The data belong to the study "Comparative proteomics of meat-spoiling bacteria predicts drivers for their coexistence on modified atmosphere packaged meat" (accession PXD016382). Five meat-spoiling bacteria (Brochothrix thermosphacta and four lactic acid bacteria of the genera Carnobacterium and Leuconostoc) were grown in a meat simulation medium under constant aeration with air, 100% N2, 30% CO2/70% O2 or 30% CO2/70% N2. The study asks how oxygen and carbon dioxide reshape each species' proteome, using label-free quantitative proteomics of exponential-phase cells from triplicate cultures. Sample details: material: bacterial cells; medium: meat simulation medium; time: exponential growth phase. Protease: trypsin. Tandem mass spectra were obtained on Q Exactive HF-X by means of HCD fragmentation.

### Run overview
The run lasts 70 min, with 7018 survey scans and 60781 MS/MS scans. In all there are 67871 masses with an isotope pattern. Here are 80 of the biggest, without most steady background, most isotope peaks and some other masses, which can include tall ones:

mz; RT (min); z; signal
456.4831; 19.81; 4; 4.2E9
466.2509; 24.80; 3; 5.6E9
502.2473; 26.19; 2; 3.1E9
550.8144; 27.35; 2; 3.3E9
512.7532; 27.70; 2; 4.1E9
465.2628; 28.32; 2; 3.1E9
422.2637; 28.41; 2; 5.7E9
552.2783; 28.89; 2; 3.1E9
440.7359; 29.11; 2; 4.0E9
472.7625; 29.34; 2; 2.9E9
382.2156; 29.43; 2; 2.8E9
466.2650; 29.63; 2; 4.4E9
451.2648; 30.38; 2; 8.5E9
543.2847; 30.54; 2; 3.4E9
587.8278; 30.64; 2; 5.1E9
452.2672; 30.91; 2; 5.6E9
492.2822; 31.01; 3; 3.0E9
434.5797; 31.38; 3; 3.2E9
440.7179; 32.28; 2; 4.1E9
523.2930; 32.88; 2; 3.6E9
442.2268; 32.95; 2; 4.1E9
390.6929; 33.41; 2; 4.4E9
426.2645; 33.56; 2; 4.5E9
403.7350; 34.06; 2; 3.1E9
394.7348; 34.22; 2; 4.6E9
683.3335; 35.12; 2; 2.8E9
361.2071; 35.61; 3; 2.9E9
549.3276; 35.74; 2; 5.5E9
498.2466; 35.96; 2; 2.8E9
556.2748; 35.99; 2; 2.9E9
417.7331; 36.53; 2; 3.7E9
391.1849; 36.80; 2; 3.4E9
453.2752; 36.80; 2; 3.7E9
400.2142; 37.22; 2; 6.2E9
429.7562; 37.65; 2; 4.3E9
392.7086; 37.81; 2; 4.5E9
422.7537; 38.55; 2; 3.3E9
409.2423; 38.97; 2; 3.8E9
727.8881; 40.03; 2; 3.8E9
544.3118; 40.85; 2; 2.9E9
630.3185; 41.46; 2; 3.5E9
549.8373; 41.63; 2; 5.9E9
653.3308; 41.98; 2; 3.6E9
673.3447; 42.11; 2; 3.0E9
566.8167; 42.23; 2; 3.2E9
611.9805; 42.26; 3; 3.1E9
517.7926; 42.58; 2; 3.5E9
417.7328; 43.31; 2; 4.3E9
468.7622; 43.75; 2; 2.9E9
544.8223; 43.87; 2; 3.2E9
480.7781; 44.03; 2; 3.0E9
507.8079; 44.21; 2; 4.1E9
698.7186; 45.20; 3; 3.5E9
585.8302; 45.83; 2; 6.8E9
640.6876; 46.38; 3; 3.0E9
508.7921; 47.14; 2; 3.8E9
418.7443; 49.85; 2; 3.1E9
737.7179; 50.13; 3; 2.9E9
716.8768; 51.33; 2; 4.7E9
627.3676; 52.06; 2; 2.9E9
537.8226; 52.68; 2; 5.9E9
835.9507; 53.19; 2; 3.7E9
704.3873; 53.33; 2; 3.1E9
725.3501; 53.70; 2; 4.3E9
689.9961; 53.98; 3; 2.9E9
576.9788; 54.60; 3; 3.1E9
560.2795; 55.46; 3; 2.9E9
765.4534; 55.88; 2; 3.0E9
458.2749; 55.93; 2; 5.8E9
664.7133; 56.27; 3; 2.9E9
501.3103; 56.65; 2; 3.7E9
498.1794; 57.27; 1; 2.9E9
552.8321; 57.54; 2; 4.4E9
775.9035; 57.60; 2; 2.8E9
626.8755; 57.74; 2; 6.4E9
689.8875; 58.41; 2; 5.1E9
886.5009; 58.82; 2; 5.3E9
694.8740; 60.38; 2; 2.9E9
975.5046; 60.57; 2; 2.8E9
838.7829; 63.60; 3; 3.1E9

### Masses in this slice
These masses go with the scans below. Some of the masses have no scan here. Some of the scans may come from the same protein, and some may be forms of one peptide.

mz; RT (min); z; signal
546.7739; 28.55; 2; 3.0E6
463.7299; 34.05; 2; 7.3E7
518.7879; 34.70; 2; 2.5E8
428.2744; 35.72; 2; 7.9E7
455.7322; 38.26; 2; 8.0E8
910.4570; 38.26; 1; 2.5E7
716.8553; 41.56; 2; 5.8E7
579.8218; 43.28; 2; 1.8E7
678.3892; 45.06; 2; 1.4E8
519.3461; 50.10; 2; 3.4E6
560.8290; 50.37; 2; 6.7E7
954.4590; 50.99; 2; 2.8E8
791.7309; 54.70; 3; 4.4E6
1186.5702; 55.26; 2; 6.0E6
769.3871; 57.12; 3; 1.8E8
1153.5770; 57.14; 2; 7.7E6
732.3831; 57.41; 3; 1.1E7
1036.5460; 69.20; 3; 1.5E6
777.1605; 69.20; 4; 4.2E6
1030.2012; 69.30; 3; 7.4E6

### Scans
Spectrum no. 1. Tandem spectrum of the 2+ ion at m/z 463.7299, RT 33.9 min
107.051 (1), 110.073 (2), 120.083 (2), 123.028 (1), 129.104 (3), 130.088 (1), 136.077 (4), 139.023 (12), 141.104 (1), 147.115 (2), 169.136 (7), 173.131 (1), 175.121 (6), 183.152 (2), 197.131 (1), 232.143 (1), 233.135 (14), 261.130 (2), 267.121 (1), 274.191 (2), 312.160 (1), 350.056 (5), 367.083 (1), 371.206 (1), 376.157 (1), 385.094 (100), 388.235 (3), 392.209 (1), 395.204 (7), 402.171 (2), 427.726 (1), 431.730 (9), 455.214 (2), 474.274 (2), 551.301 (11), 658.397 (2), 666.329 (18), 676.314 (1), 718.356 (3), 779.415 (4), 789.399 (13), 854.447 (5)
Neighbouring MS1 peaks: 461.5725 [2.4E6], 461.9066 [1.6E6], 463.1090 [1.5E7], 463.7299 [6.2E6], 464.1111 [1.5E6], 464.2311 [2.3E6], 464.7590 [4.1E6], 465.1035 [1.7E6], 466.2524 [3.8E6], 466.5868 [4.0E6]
Candidate: M[+15.9949]LDYNVR
Match probability: 99%
Protein: Ribosome hibernation promoting factor (raiA, A0AB35G175)
Interpreted peaks:
666.329 y5
233.135 a2
551.301 y4
431.730 prec-64^2
175.121 y1
779.415 y6
136.077 imm Y
388.235 y3
261.130 b2
455.214 prec-17^2
274.191 y2
197.131 b2-64
312.160 b3-64
376.157 b3
371.206 y3-17

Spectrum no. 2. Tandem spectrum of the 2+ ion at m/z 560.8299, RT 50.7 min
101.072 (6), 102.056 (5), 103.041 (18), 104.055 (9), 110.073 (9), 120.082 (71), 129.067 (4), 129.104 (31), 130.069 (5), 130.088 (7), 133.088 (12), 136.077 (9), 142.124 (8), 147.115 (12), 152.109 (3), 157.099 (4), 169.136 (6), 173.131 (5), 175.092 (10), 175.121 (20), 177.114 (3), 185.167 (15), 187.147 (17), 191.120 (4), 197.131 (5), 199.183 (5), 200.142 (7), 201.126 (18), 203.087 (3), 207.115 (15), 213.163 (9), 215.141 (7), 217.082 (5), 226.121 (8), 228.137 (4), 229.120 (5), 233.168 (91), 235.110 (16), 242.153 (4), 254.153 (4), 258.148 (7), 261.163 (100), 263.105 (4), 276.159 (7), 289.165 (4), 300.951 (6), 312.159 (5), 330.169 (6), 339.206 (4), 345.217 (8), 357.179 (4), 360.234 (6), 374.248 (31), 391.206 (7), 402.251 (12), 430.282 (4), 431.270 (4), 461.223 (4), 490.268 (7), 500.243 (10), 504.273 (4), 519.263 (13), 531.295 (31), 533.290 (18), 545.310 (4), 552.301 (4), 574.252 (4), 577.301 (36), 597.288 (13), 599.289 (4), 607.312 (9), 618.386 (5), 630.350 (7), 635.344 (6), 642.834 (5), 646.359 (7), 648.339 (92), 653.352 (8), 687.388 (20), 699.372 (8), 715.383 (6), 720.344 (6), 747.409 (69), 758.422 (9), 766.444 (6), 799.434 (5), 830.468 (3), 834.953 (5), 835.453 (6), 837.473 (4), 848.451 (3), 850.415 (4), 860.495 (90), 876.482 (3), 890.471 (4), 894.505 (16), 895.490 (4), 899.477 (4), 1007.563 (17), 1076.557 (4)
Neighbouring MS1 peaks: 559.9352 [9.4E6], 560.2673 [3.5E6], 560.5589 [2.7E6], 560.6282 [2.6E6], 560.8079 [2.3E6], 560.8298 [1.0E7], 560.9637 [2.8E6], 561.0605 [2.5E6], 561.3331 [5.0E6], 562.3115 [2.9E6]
Candidate: IFLVASVSER
Match probability: 99%
Protein: Cytidylate kinase (cmk, A0AB35G0M4)
Interpreted peaks:
261.163 b2
648.339 y6
233.168 a2
860.495 y8
120.082 imm F
747.409 y7
577.301 y5
374.248 b3
175.121 y1
1007.563 y9
185.167 internal-LV-28
213.163 internal-LV
258.148 internal-VAS
490.268 y4
360.234 internal-FLV
102.056 imm E
431.270 internal-FLVA

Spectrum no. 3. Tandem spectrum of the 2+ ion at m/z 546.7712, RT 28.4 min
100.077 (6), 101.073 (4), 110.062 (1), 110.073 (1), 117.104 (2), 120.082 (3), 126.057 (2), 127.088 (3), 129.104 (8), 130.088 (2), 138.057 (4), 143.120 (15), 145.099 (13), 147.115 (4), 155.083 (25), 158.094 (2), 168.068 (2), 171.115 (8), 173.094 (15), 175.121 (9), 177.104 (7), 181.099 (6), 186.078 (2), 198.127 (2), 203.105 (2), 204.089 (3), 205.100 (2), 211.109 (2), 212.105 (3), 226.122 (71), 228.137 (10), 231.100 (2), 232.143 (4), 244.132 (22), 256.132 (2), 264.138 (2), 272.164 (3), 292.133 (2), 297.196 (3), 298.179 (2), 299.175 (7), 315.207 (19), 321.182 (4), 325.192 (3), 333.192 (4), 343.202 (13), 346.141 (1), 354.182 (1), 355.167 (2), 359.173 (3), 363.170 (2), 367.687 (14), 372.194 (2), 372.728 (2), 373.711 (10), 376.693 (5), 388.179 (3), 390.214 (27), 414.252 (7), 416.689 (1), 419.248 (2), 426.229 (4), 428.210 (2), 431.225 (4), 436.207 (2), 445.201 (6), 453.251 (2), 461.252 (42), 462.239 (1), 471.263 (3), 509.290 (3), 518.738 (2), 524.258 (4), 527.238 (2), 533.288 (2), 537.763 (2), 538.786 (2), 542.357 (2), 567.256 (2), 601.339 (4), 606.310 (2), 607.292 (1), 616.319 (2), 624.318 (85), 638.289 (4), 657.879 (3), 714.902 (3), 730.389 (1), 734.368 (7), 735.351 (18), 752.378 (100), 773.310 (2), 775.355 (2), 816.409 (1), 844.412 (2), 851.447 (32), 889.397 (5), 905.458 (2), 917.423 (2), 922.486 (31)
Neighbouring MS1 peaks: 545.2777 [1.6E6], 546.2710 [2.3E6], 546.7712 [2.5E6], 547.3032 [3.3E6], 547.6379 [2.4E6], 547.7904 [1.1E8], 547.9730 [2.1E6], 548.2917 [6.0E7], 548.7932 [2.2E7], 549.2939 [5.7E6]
Candidate: unknown

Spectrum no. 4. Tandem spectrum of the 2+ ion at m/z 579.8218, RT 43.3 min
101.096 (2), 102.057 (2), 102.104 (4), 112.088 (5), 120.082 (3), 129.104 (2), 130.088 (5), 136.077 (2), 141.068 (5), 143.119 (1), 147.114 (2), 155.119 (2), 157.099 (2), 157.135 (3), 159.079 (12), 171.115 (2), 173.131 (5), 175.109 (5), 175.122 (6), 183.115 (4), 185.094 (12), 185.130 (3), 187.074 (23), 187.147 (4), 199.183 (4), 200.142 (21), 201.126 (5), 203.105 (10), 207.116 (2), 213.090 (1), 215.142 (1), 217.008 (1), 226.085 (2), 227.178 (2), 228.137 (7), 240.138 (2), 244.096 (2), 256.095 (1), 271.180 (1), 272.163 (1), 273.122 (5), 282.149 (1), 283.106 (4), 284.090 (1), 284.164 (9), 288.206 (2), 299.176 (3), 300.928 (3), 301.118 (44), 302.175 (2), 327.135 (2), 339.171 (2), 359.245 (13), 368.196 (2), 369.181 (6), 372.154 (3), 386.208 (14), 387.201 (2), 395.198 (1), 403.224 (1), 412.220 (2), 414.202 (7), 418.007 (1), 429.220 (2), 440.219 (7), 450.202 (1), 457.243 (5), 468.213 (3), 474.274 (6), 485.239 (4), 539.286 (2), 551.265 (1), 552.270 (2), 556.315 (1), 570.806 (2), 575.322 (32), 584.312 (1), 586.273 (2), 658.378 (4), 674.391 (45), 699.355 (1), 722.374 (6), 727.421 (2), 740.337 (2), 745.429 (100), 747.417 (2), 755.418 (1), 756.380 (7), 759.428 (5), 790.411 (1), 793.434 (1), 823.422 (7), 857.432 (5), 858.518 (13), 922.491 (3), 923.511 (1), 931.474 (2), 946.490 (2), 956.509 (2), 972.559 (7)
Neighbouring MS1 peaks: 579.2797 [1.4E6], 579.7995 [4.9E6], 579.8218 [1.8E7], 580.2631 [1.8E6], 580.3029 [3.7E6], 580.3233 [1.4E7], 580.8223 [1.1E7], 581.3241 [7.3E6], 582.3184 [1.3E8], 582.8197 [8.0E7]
Candidate: GENIAVTDALR
Match probability: 90%
Protein: Ribosome hibernation promoting factor (raiA, A0AB35G175)
Interpreted peaks:
745.429 y7
674.391 y6
301.118 b3
575.322 y5
187.074 b2
200.142 internal-NI-28
386.208 a4
858.518 y8
359.245 y3
159.079 a2
228.137 internal-NI
972.559 y9
414.202 b4
474.274 y4
175.122 y1
173.131 internal-VT-28
201.126 internal-VT
112.088 imm R-17
457.243 y4-17
273.122 a3
485.239 b5
183.115 internal-VT-18
283.106 b3-18
157.135 internal-IA-28
468.213 b5-17
299.176 internal-NIA
185.130 internal-IA
570.806 prec-18^2
244.096 internal-EN
288.206 y2
171.115 internal-AV
226.085 internal-EN-18
102.057 imm E
727.421 y7-18
284.090 b3-17
271.180 y2-17
143.119 internal-AV-28
584.312 b6
556.315 a6
272.163 internal-AVT

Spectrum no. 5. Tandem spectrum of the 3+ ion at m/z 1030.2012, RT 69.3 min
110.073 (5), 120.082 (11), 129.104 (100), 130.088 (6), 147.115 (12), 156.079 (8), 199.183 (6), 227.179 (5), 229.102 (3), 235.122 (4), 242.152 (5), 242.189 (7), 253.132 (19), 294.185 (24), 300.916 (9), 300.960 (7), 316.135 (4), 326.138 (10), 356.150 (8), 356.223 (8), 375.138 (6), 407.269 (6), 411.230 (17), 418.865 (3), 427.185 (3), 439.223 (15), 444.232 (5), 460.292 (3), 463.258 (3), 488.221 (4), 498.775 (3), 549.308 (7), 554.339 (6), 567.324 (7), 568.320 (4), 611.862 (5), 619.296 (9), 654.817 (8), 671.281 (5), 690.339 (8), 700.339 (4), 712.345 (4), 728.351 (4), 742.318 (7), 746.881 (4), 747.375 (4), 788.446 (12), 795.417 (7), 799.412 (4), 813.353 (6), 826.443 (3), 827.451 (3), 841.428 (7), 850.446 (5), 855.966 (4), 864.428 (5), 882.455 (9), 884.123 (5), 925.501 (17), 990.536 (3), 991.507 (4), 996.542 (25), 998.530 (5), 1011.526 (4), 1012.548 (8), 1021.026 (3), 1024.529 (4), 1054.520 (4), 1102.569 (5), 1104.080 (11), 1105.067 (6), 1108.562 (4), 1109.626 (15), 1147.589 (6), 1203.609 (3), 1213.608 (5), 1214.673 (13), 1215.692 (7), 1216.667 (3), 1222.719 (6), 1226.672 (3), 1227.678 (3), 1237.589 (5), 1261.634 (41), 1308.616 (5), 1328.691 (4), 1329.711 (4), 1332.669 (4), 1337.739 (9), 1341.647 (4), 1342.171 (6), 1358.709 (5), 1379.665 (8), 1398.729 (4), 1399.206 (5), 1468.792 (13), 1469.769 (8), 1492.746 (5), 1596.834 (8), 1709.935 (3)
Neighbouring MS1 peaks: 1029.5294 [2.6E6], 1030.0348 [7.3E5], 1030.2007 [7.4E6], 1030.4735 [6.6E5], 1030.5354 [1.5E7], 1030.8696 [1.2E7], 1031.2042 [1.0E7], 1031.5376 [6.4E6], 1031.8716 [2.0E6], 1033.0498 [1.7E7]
Candidate: [-17.0265]-QVDLKPMSPEEAALQMDLLAHSFFIFK
Match probability: 99%
Protein: Ribosome hibernation promoting factor (raiA, A0AB35G175)
Interpreted peaks:
129.104 y1-18
1261.634 y22^2
996.542 y8
294.185 y2
411.230 a4
925.501 y7
439.223 b4
1109.626 y9
1468.792 y12
147.115 y1
788.446 y6
1104.080 y19^2
120.082 imm F
326.138 b3
619.296 b11^2
882.455 b8
1337.739 y11
1379.665 b13
654.817 b12^2
1596.834 y13
690.339 b13^2
356.150 internal-PEE
549.308 b5-18
242.189 internal-LK
567.324 b5
795.417 b7
130.088 y1-17
407.269 y3
1147.589 y20^2
375.138 internal-QMD
199.183 internal-LL-28
1222.719 y10
554.339 y4
671.281 internal-PMSPEE
1492.746 b14
444.232 internal-KPMS
242.152 internal-LQ
864.428 b8-18
110.073 imm H
227.179 internal-LL
1237.589 b11
611.862 y10^2
1308.616 b12
488.221 internal-LQMD
1108.562 b10
1024.529 prec-17^3
1341.647 b24^2
746.881 b14^2
316.135 internal-PMS
1332.669 b24-18^2
427.185 internal-PEEA
1709.935 y14
498.775 y8^2
463.258 y7^2
229.102 internal-PM

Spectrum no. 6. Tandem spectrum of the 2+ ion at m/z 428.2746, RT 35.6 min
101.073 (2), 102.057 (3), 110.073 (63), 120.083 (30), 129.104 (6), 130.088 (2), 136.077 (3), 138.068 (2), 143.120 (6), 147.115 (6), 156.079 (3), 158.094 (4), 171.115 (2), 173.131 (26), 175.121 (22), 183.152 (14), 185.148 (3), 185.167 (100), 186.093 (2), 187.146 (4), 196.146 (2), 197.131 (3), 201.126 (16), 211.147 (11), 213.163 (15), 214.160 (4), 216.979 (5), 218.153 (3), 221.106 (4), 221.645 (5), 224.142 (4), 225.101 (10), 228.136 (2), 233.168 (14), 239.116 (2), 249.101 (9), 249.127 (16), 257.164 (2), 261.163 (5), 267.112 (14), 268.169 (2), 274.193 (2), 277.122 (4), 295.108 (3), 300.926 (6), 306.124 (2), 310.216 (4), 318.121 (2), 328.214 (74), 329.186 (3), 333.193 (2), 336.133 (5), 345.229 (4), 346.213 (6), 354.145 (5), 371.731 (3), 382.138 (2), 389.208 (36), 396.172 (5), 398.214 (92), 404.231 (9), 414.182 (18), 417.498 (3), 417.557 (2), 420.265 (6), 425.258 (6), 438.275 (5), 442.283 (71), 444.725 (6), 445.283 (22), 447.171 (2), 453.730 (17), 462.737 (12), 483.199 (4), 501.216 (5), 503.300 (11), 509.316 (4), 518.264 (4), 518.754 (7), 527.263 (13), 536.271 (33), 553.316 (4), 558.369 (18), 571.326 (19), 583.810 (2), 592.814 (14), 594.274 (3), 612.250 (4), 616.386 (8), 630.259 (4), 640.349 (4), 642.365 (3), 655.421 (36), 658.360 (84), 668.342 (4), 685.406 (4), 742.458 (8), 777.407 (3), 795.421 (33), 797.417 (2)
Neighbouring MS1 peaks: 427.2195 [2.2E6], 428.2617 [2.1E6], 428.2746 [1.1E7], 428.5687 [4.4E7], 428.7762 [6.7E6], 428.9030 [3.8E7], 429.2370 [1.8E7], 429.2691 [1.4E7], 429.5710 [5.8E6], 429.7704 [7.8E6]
Candidate: ISPLVQAK
Match probability: 99%
Protein: Cytidylate kinase (cmk, A0AB35G0M4)
Interpreted peaks:
328.214 y6^2
655.421 y6
173.131 a2
445.283 y4
558.369 y5
201.126 b2
742.458 y7
346.213 y3
147.115 y1
129.104 y1-18
371.731 y7^2
218.153 y2
329.186 y3-17
101.073 imm Q
130.088 y1-17
Probably mixed in: VIFEHSEPAVR (3+, m/z 428.57): y1 175.121, b2 213.163, y2 274.193, y3 345.229, y4 442.283, y5 571.326, y6 658.360, y7 795.421

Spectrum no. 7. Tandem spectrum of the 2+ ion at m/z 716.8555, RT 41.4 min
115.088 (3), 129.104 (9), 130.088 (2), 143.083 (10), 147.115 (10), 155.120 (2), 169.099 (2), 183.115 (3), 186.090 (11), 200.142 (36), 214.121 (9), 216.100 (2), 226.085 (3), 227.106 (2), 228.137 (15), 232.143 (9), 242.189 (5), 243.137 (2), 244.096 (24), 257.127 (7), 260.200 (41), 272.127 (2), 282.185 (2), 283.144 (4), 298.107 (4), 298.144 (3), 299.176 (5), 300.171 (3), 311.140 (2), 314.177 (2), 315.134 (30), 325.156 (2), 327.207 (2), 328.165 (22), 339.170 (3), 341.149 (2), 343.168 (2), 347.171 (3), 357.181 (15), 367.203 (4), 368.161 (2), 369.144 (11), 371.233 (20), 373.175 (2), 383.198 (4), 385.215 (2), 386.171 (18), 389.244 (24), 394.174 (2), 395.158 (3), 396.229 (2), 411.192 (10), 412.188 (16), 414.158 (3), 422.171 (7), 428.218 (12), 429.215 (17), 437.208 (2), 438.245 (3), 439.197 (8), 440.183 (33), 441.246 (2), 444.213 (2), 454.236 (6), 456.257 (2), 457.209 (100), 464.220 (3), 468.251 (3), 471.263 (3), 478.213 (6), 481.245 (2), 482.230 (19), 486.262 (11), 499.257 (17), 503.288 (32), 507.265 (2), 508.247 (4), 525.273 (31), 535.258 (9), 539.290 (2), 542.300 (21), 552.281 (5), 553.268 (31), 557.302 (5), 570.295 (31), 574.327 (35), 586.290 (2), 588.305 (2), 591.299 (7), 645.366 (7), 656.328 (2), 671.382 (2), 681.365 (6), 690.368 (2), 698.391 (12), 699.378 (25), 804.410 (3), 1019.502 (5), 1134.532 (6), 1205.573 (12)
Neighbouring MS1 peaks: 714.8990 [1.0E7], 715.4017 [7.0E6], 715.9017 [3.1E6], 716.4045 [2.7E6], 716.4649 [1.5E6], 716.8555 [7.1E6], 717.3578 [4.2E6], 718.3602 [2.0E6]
Candidate: NIADSQNVIMDGR
Match probability: 90%
Protein: Cytidylate kinase (cmk, A0AB35G0M4)
Interpreted peaks:
200.142 a2
228.137 b2
1205.573 y11
232.143 y2
591.299 y5
1134.532 y10
478.213 y4
1019.502 y9
299.176 b3
347.171 y3
804.410 y7
690.368 y6

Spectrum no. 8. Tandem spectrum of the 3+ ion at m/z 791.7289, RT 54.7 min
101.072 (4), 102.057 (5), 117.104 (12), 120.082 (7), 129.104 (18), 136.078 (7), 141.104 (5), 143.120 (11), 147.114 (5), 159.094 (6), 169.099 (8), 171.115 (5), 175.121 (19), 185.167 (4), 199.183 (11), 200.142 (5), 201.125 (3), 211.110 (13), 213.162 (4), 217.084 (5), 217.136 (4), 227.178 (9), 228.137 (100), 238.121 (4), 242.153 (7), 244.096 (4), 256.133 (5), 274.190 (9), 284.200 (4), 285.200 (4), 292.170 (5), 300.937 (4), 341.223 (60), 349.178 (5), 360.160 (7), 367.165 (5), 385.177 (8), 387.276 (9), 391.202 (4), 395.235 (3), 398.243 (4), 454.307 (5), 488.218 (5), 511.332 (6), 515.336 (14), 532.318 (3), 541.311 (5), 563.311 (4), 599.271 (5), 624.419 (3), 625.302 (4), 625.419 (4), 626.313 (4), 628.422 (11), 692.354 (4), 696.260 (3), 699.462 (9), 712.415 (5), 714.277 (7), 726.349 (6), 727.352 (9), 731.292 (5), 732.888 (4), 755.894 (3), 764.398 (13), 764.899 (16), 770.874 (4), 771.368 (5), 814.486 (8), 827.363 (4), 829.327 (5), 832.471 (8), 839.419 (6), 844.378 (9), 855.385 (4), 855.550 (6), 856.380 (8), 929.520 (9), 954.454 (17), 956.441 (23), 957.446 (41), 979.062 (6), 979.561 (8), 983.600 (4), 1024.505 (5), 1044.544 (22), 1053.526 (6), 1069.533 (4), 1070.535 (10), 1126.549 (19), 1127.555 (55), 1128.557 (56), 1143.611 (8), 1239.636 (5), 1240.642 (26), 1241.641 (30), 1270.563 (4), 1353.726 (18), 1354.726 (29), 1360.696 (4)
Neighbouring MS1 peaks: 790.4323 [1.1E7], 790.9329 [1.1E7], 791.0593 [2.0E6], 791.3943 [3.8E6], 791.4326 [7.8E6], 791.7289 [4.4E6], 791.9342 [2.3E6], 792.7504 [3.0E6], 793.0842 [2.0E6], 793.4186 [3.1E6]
Candidate: GIDSNDEIPASEVDDDALQIVR picked at isotope +2
Match probability: 99%
Protein: Ribosome hibernation promoting factor (raiA, A0AB35G175)
Interpreted peaks:
1044.544 y9
175.121 y1
764.899 y14^2 iso1
515.336 y4
764.398 y14^2
143.120 a2
628.422 y5
274.190 y2
699.462 y6
387.276 y3
929.520 y8
844.378 b8
814.486 y7
1143.611 y10
731.292 b7
102.057 imm E
171.115 b2
101.072 imm Q
563.311 y10-18^2

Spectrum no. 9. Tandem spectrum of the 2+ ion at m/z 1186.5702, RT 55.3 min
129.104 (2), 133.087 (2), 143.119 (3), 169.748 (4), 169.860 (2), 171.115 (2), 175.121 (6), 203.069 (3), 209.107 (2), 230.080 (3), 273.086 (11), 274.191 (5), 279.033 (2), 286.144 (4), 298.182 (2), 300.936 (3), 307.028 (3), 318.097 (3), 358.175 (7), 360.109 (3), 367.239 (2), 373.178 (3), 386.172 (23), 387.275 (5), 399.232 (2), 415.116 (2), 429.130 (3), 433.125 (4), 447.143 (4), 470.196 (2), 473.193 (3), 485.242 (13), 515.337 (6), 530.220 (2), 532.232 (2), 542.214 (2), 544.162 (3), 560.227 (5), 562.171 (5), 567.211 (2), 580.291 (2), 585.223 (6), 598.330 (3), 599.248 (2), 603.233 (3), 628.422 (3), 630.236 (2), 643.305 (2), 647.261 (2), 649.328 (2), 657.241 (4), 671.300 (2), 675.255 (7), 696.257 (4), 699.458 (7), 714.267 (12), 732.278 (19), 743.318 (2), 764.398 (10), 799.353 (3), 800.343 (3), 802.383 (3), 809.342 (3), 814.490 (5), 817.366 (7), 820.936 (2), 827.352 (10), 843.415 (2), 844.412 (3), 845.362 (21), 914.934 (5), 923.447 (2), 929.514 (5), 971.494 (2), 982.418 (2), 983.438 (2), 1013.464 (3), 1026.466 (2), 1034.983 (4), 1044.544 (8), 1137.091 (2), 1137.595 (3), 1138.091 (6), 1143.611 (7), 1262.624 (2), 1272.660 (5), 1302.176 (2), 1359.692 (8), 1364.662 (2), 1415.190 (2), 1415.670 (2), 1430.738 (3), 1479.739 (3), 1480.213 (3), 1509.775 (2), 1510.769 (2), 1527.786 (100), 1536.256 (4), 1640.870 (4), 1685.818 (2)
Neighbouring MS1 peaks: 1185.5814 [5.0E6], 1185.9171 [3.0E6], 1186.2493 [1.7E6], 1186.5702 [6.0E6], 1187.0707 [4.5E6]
Candidate: GIDSN[+0.9840]DEIPASEVDDDALQIVR
Match probability: 98%
Protein: Ribosome hibernation promoting factor (raiA, A0AB35G175)
Interpreted peaks:
1527.786 y14
845.362 b8
732.278 b7
714.267 b7-18
764.398 y14^2
827.352 b8-18
1044.544 y9
1359.692 y12
699.458 y6
1143.611 y10
817.366 a8
175.121 y1
515.337 y4
585.223 b6-18
387.275 y3
929.514 y8
814.490 y7
1272.660 y11
274.191 y2
1640.870 y15
447.143 internal-SN[+0.9840]DE
433.125 internal-DSN[+0.9840]D
286.144 b3
473.193 internal-N[+0.9840]DEI
603.233 b6
1430.738 y13
318.097 internal-DSN[+0.9840]
360.109 internal-N[+0.9840]DE
203.069 internal-DS
628.422 y5
373.178 b4
143.119 a2
1013.464 b10
1510.769 y14-17
1509.775 y14-18
171.115 b2
820.936 y15^2
470.196 b5-18

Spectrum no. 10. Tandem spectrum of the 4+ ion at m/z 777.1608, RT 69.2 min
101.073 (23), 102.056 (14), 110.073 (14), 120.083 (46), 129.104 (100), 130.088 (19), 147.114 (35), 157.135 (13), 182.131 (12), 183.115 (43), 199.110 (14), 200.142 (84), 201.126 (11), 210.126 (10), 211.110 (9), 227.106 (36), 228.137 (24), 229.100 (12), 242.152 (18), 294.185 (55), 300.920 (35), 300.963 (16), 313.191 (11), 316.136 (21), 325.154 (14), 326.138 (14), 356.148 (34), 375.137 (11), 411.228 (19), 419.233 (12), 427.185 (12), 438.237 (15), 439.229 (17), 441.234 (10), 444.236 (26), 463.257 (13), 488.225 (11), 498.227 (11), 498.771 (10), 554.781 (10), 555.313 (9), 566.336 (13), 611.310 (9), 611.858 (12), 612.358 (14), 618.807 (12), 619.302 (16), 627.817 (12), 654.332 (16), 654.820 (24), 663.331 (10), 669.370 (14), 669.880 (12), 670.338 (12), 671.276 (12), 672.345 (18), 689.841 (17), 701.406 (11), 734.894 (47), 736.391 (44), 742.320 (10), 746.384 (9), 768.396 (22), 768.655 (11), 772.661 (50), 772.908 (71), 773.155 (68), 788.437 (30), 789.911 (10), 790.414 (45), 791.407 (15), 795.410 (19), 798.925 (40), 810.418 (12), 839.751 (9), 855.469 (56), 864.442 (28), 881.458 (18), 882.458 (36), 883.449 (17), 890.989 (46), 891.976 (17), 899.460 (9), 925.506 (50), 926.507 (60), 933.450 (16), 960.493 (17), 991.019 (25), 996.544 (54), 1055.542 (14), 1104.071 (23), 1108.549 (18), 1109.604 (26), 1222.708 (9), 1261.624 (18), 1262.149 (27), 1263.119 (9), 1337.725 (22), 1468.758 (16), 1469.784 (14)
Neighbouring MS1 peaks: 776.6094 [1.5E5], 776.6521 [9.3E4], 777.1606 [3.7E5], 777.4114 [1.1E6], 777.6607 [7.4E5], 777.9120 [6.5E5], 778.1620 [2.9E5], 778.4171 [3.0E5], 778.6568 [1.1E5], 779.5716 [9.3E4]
Compared with scan 5, this peptide measures about 17.03 Da heavier. The peaks in common include scan 5's y7^2, y8, y9, y10, y10^2, y11, y19^2 and y22^2. Shifted by that mass, divided by the ion's charge: scan 5's b11^2 to 627.817, b12^2 to 663.331.
Candidate: QVDLKPMSPEEAALQMDLLAHSFFIFK
Match probability: 99%
Protein: Ribosome hibernation promoting factor (raiA, A0AB35G175)
Interpreted peaks:
129.104 y1-18
200.142 a2
772.908 prec-17^4
773.155 prec-17^4 iso1
926.507 y16^2
855.469 y14^2
294.185 y2
996.544 y8
772.661 prec-18^4
925.506 y7
734.894 y12^2
120.083 imm F
890.989 y15^2
790.414 y13-17^2
736.391 y19^3
798.925 y13^2
882.458 y15-17^2
227.106 internal-PE
147.114 y1
356.148 internal-PEE
788.437 y6
1109.604 y9
991.019 y17^2
654.820 b12-17^2
228.137 b2
101.073 a1
1104.071 y19^2
1337.725 y11
316.136 internal-PMS
795.410 b7-17
130.088 y1-17
1108.549 b10-17
1261.624 y22^2
242.152 internal-LQ
881.458 b8-18
689.841 b13-18^2
439.229 b4-17
619.302 b11-17^2
933.450 b17-18^2
1468.758 y12
654.332 b12-18^2
438.237 b4-18
110.073 imm H
1055.542 b19^2
612.358 y10^2 iso1
102.056 imm E
325.154 b3-18
199.110 internal-PE-28
326.138 b3-17
669.370 y11^2
566.336 b5-18
463.257 y7^2
671.276 internal-PMSPEE
810.418 b15-18^2
229.100 internal-PM
611.858 y10^2
627.817 b11^2
427.185 internal-PEEA
618.807 b11-18^2
375.137 internal-QMD
313.191 internal-ALQ
488.225 internal-LQMD
498.227 internal-PEEAA
701.406 y5
498.771 b9^2
554.781 b10-17^2
441.234 b8-18^2
210.126 b2-18
789.911 y13-18^2
663.331 b12^2
899.460 b8
611.310 internal-PEEAAL
555.313 y9^2
211.110 b2-17
1222.708 y10
746.384 b14-18^2

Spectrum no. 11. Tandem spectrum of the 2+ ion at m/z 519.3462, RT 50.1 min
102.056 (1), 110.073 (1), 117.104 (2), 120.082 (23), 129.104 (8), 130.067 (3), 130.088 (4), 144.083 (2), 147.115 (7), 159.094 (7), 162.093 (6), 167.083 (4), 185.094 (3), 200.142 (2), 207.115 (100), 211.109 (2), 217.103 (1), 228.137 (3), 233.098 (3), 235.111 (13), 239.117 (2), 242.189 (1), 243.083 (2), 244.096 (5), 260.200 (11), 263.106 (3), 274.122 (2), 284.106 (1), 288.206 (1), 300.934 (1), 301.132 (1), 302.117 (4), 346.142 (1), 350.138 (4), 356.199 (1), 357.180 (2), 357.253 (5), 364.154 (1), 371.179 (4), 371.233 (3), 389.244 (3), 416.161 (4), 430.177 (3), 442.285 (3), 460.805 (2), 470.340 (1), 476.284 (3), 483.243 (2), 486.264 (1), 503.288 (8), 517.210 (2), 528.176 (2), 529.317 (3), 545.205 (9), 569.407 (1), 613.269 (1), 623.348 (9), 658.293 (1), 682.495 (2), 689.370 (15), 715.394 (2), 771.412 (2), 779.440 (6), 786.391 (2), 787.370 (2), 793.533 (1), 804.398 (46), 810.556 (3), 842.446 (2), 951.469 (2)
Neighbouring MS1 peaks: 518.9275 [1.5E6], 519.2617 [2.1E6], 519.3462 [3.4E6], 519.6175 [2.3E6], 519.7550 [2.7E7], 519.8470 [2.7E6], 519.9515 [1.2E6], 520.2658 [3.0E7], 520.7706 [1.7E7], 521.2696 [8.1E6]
Candidate: VQQLVLPIK
Match probability: 90%
Protein: Integrase/recombinase plasmid associated, putative (C122C_1077, A0ABM9V5E7)
Interpreted peaks:
260.200 y2
129.104 y1-18
147.115 y1
357.253 y3
130.088 y1-17
228.137 b2
810.556 y7
200.142 a2
682.495 y6
211.109 b2-17
470.340 y4
793.533 y7-17
569.407 y5
242.189 y2-18
356.199 b3
Probably mixed in: SFDWNELK (2+, m/z 519.75): b2 235.111, b3 350.138, y3 389.244, y4 503.288, y5 689.370, y6 804.398, y7 951.469

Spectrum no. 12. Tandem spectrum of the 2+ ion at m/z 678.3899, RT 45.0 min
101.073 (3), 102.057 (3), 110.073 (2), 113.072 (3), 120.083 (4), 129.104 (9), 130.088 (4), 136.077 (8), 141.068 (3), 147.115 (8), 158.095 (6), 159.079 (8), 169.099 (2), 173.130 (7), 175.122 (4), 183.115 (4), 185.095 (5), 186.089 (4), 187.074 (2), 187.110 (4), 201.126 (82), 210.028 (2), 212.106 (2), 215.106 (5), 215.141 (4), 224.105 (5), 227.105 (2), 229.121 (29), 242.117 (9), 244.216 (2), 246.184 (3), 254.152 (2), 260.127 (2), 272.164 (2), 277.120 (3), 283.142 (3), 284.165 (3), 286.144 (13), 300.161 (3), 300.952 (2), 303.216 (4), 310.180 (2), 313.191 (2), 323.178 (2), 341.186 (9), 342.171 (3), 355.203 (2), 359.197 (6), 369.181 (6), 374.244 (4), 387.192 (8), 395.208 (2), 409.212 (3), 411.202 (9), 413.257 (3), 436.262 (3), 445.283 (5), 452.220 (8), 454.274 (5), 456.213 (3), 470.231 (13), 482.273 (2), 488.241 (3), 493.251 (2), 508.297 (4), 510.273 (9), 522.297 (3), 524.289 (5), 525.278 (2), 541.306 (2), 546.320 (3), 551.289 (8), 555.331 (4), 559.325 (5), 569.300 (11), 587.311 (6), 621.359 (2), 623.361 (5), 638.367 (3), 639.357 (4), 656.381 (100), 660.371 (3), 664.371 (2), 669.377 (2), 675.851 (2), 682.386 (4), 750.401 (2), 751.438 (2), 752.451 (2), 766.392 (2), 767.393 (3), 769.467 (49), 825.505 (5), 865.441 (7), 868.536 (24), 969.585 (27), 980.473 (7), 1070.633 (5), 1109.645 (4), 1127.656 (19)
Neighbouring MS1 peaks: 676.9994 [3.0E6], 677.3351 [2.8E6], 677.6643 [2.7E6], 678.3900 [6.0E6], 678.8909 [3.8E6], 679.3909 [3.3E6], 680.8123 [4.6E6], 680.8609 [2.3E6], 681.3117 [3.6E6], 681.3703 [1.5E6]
Candidate: DIGTTVLPNAQVK
Match probability: 99%
Protein: Cytidylate kinase (cmk, A0AB35G0M4)
Interpreted peaks:
656.381 y6
201.126 a2
769.467 y7
229.121 b2
969.585 y9
868.536 y8
1127.656 y11
470.231 b5-18
286.144 b3
569.300 b6-18
129.104 y1-18
411.202 internal-PNAQ
242.117 internal-GTT-18
510.273 internal-PNAQV
147.115 y1
387.192 b4
159.079 internal-GT
369.181 b4-18
359.197 a4
587.311 b6
158.095 internal-NA-28
445.283 y4
1070.633 y10
559.325 y5
1109.645 y11-18
374.244 y3
555.331 y11-18^2
130.088 y1-17
639.357 y6-17
682.386 b7-18
186.089 internal-NA
246.184 y2
141.068 internal-GT-18
283.142 internal-PNA
101.073 imm Q
488.241 b5
254.152 internal-IGT-18
272.164 internal-IGT
212.106 internal-PN
260.127 internal-GTT
669.377 prec-18^2

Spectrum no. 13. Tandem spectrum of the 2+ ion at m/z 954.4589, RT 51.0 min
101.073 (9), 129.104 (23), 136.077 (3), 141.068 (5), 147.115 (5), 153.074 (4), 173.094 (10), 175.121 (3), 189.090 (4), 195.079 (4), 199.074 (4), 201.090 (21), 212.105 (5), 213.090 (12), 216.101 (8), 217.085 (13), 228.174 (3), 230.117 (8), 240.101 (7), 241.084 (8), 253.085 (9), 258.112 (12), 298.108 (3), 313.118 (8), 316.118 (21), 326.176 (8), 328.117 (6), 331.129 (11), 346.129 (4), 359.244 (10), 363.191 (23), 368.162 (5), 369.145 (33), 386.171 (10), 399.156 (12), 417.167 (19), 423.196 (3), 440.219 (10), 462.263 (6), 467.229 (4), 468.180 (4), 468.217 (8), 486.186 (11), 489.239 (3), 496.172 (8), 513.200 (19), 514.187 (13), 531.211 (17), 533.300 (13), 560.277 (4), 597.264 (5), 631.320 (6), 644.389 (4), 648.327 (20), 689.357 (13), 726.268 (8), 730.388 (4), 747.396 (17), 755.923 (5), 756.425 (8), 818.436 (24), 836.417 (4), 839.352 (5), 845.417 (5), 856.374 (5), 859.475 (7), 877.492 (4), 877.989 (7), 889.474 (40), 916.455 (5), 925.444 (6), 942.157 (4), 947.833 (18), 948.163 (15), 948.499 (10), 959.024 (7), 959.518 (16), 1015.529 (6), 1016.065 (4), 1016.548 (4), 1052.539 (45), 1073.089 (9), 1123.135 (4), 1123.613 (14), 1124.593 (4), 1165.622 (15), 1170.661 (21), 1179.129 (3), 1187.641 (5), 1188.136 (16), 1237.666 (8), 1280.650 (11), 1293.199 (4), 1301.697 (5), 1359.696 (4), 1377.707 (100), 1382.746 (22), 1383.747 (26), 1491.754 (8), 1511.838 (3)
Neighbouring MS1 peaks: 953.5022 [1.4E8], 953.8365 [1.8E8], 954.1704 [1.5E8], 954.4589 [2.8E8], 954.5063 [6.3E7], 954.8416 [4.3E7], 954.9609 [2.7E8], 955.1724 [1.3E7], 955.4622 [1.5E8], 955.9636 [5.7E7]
Candidate: AEDTNPDLYAAVDAVSEK
Match probability: 99%
Protein: Ribosome hibernation promoting factor (raiA, A0AB35G175)
Interpreted peaks:
1377.707 y13
1052.539 y10
889.474 y9
818.436 y8
129.104 y1-18
363.191 y3
316.118 b3
201.090 b2
648.327 y6
417.167 b4
513.200 b5-18
747.396 y7
531.211 b5
1165.622 y11
217.085 internal-DT
533.300 y5
514.187 b5-17
689.357 y13^2
399.156 b4-18
213.090 internal-PD
331.129 internal-DTN
1280.650 y12
440.219 internal-NPDL
173.094 a2
313.118 internal-DTN-18
216.101 internal-TN
1491.754 y14
326.176 internal-PDL
726.268 b7-17
462.263 y4
631.320 internal-PDLYAA
328.117 internal-EDT-18
845.417 y16-18^2
212.105 internal-NP
839.352 b8-17
856.374 b8
147.115 y1
199.074 internal-DT-18
189.090 internal-DT-28
1359.696 y13-18
346.129 internal-EDT
560.277 internal-PDLYA
489.239 internal-PDLY
136.077 imm Y
298.108 b3-18
Probably mixed in: QEQVETNIYGSVKPDPTLSQAVDIAR (3+, m/z 953.50): y1 175.121, b2 258.112, y3 359.244, b3 386.171, y8 859.475, y11 1170.661, y13 1382.746

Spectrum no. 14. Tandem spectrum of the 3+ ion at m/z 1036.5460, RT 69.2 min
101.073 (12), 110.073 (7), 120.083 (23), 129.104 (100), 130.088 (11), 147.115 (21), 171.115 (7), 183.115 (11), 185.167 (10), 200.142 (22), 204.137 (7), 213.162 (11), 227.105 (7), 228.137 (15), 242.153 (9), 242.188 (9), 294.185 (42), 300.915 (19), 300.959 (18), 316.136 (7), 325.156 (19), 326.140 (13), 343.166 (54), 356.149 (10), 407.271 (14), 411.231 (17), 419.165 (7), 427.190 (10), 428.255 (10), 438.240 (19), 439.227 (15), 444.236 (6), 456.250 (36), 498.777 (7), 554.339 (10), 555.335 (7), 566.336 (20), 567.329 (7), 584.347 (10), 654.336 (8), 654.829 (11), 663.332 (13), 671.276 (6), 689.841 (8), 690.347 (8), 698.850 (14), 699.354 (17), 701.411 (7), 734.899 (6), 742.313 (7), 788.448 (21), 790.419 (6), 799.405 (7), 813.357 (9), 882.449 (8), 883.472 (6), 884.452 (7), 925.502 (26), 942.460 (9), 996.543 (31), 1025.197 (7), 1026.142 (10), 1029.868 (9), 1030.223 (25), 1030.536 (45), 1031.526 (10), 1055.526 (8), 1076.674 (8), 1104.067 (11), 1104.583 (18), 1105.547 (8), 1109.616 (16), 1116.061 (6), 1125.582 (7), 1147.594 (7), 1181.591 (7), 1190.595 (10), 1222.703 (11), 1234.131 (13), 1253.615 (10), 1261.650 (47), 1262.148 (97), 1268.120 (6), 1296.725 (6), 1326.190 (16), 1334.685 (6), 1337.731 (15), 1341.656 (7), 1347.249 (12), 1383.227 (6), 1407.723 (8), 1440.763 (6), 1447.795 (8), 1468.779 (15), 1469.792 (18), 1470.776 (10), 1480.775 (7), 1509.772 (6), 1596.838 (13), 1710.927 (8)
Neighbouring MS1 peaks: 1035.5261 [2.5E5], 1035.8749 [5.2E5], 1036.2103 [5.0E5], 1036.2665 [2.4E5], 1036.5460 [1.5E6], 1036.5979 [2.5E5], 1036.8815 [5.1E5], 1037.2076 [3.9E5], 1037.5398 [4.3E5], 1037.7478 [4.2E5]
Candidate: QVDLKPMSPEEAALQMDLLAHSFFIFK picked at isotope +2
Match probability: 99%
Protein: Ribosome hibernation promoting factor (raiA, A0AB35G175)
Interpreted peaks:
129.104 y1-18
1262.148 y22^2 iso1
343.166 b3
1261.650 y22^2
294.185 y2
456.250 b4
996.543 y8
925.502 y7
120.083 imm F
200.142 a2
147.115 y1
788.448 y6
566.336 b5-18
438.240 b4-18
325.156 b3-18
1469.792 y12 iso1
699.354 b13^2 iso1
1109.616 y9
1337.731 y11
228.137 b2
1468.779 y12
439.227 b4-17
698.850 b13^2
407.271 y3
326.140 b3-17
663.332 b12^2
1596.838 y13
101.073 a1
1104.067 y19^2
654.829 b12-17^2
130.088 y1-17
1222.703 y10
584.347 b5
554.339 y4
356.149 internal-PEE
428.255 a4
427.190 internal-PEEA
1029.868 prec-18^3
942.460 b17^2
242.188 internal-LK
242.153 internal-LQ
690.347 b13-17^2
882.449 b8-17
689.841 b13-18^2
1055.526 b19^2
654.336 b12-18^2
701.411 y5
1341.656 b24-17^2
316.136 internal-PMS
498.777 y8^2
1147.594 y20^2
567.329 b5-17
227.105 internal-PE
110.073 imm H
204.137 y3^2
1480.775 y26-17^2
1125.582 b10
734.899 y12^2
444.236 internal-KPMS
790.419 y13-17^2
671.276 internal-PMSPEE
1509.772 b14
1268.120 b23-17^2

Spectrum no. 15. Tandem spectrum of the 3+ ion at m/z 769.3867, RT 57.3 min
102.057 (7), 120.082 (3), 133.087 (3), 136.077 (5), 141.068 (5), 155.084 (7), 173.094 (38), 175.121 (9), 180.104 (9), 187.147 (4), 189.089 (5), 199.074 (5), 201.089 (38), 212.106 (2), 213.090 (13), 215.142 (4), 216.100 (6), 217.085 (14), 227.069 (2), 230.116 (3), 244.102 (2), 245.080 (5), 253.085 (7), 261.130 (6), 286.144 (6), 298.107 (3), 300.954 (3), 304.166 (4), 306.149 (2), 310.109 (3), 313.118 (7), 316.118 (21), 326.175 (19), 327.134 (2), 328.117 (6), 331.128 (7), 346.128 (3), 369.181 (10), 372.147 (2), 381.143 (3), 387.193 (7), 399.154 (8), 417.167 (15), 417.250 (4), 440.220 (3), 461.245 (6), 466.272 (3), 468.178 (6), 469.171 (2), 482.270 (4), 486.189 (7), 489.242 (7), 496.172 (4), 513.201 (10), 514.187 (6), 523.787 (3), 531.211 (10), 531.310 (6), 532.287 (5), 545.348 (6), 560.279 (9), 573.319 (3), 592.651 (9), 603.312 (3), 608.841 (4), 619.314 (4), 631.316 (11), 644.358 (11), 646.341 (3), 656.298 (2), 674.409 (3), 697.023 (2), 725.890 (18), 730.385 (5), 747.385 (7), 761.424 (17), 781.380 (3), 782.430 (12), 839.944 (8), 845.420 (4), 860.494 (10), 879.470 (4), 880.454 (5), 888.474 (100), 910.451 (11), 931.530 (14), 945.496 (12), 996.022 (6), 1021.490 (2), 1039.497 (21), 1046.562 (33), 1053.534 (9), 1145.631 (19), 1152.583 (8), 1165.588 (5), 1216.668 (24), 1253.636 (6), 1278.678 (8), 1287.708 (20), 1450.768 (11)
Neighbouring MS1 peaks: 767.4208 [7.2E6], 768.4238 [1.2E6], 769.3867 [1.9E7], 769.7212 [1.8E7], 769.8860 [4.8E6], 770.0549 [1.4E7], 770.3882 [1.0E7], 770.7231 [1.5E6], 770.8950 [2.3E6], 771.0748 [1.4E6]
Relative to scan 13, this peptide measures about 398.24 Da heavier. Shared peaks include that scan's b2, b3, b4 and b5. Shifted by that mass: scan 13's y1 to 545.348 (y4 here), y3 to 761.424 (y6 here), y4 to 860.494 (y7 here), y5 to 931.530 (y8 here), y6 to 1046.562 (y9 here).
Candidate: AEDTNPDLYAAVDAVSEKLER
Match probability: 99%
Protein: Ribosome hibernation promoting factor (raiA, A0AB35G175)
Interpreted peaks:
888.474 y16^2
201.089 b2
173.094 a2
1046.562 y9
1216.668 y11
316.118 b3
1287.708 y12
326.175 internal-PDL
1145.631 y10
725.890 y13^2
761.424 y6
417.167 b4
931.530 y8
217.085 internal-DT
213.090 internal-PD
782.430 y14^2
945.496 y17^2
1450.768 y13
631.316 internal-PDLYAA
644.358 y12^2
513.201 b5-18
531.211 b5
860.494 y7
175.121 y1
1053.534 y19^2
560.279 internal-PDLYA
839.944 y15^2
399.154 b4-18
489.242 internal-PDLY
102.057 imm E
313.118 internal-DTN-18
331.128 internal-DTN
387.193 internal-AVSE
514.187 b5-17
216.100 internal-TN
286.144 internal-AVD
545.348 y4
328.117 internal-EDT-18
996.022 y18^2
189.089 internal-DT-28
199.074 internal-DT-18
136.077 imm Y
245.080 internal-ED
608.841 y11^2
879.470 y16-18^2
417.250 y3
304.166 y2
346.128 internal-EDT
573.319 y10^2
440.220 internal-NPDL
523.787 y9^2
466.272 y8^2
298.107 b3-18
227.069 internal-ED-18
212.106 internal-NP
327.134 internal-NPD
306.149 internal-YAA

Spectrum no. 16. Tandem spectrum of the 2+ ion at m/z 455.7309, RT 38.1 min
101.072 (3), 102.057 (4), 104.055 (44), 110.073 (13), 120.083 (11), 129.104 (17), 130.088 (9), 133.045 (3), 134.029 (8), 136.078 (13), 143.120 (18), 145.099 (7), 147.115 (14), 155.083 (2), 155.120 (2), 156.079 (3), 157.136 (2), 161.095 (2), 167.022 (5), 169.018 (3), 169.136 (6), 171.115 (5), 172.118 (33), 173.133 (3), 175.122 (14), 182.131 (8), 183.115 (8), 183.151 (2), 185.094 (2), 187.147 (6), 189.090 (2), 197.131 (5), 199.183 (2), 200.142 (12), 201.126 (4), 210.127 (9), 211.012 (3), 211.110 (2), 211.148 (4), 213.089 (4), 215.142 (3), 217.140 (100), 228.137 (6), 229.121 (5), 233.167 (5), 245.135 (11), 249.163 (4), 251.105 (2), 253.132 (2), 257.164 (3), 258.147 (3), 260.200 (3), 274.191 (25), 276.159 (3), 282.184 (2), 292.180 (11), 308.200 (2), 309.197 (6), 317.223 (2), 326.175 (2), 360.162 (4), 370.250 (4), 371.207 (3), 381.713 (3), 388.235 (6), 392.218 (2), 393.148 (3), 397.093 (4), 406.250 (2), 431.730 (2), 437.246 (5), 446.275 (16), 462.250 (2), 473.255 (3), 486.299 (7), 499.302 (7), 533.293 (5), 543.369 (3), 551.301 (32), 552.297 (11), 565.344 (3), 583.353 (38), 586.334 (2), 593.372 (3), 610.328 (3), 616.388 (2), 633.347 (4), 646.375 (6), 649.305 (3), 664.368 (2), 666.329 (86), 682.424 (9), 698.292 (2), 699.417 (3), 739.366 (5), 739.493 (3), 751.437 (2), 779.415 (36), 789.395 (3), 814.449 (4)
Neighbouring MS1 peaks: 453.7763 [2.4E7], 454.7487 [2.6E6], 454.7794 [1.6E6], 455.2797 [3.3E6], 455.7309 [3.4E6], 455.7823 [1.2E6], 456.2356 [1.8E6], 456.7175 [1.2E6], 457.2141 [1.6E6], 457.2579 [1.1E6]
Against scan 1, the neutral mass is about 16.00 Da lighter. The peaks in common include that scan's y1, y2, y3, y4, y5 and y6. Moved by the same mass: scan 1's b2 to 245.135, b3 to 360.162.
Candidate: MLDYNVR
Match probability: 99%
Protein: Ribosome hibernation promoting factor (raiA, A0AB35G175)
Interpreted peaks:
217.140 a2
666.329 y5
104.055 imm M
779.415 y6
551.301 y4
274.191 y2
175.122 y1
136.078 imm Y
245.135 b2
388.235 y3
229.121 internal-LD
533.293 y4-18
360.162 b3
201.126 internal-LD-28
393.148 internal-DYN
649.305 y5-17
371.207 y3-17
257.164 y2-17

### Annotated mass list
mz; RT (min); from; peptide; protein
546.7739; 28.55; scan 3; unlabelled; -
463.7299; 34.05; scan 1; M[+15.9949]LDYNVR; raiA
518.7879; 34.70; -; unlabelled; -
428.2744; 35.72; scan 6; ISPLVQAK; cmk
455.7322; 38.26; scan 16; MLDYNVR; raiA
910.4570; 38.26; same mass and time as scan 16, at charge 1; MLDYNVR; raiA
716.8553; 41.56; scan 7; NIADSQNVIMDGR; cmk
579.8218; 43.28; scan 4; GENIAVTDALR; raiA
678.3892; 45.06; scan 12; DIGTTVLPNAQVK; cmk
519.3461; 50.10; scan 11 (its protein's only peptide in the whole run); VQQLVLPIK; Integrase/recombinase plasmid associated, putative (A0ABM9V5E7) (rests on one peptide)
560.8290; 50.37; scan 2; IFLVASVSER; cmk
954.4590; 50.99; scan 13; AEDTNPDLYAAVDAVSEK; raiA
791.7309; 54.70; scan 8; GIDSNDEIPASEVDDDALQIVR picked at isotope +2; raiA
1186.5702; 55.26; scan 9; GIDSN[+0.9840]DEIPASEVDDDALQIVR; raiA
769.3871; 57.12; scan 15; AEDTNPDLYAAVDAVSEKLER; raiA
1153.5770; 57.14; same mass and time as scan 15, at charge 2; AEDTNPDLYAAVDAVSEKLER; raiA
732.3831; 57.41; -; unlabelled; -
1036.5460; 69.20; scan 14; QVDLKPMSPEEAALQMDLLAHSFFIFK picked at isotope +2; raiA
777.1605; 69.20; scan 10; QVDLKPMSPEEAALQMDLLAHSFFIFK; raiA
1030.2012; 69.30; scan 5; [-17.0265]-QVDLKPMSPEEAALQMDLLAHSFFIFK; raiA

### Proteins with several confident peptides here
- Scans 1, 4, 5, 8, 9, 10, 13, 14, 15 and 16: 6 peptides of Ribosome hibernation promoting factor (raiA, A0AB35G175). These scans cover residues 1-18, 66-86, 106-127 and 130-156 of its 182 residues.
- Scans 2, 6, 7 and 12: 4 peptides of Cytidylate kinase (cmk, A0AB35G0M4). These scans cover residues 118-153 and 189-196 of its 225 residues.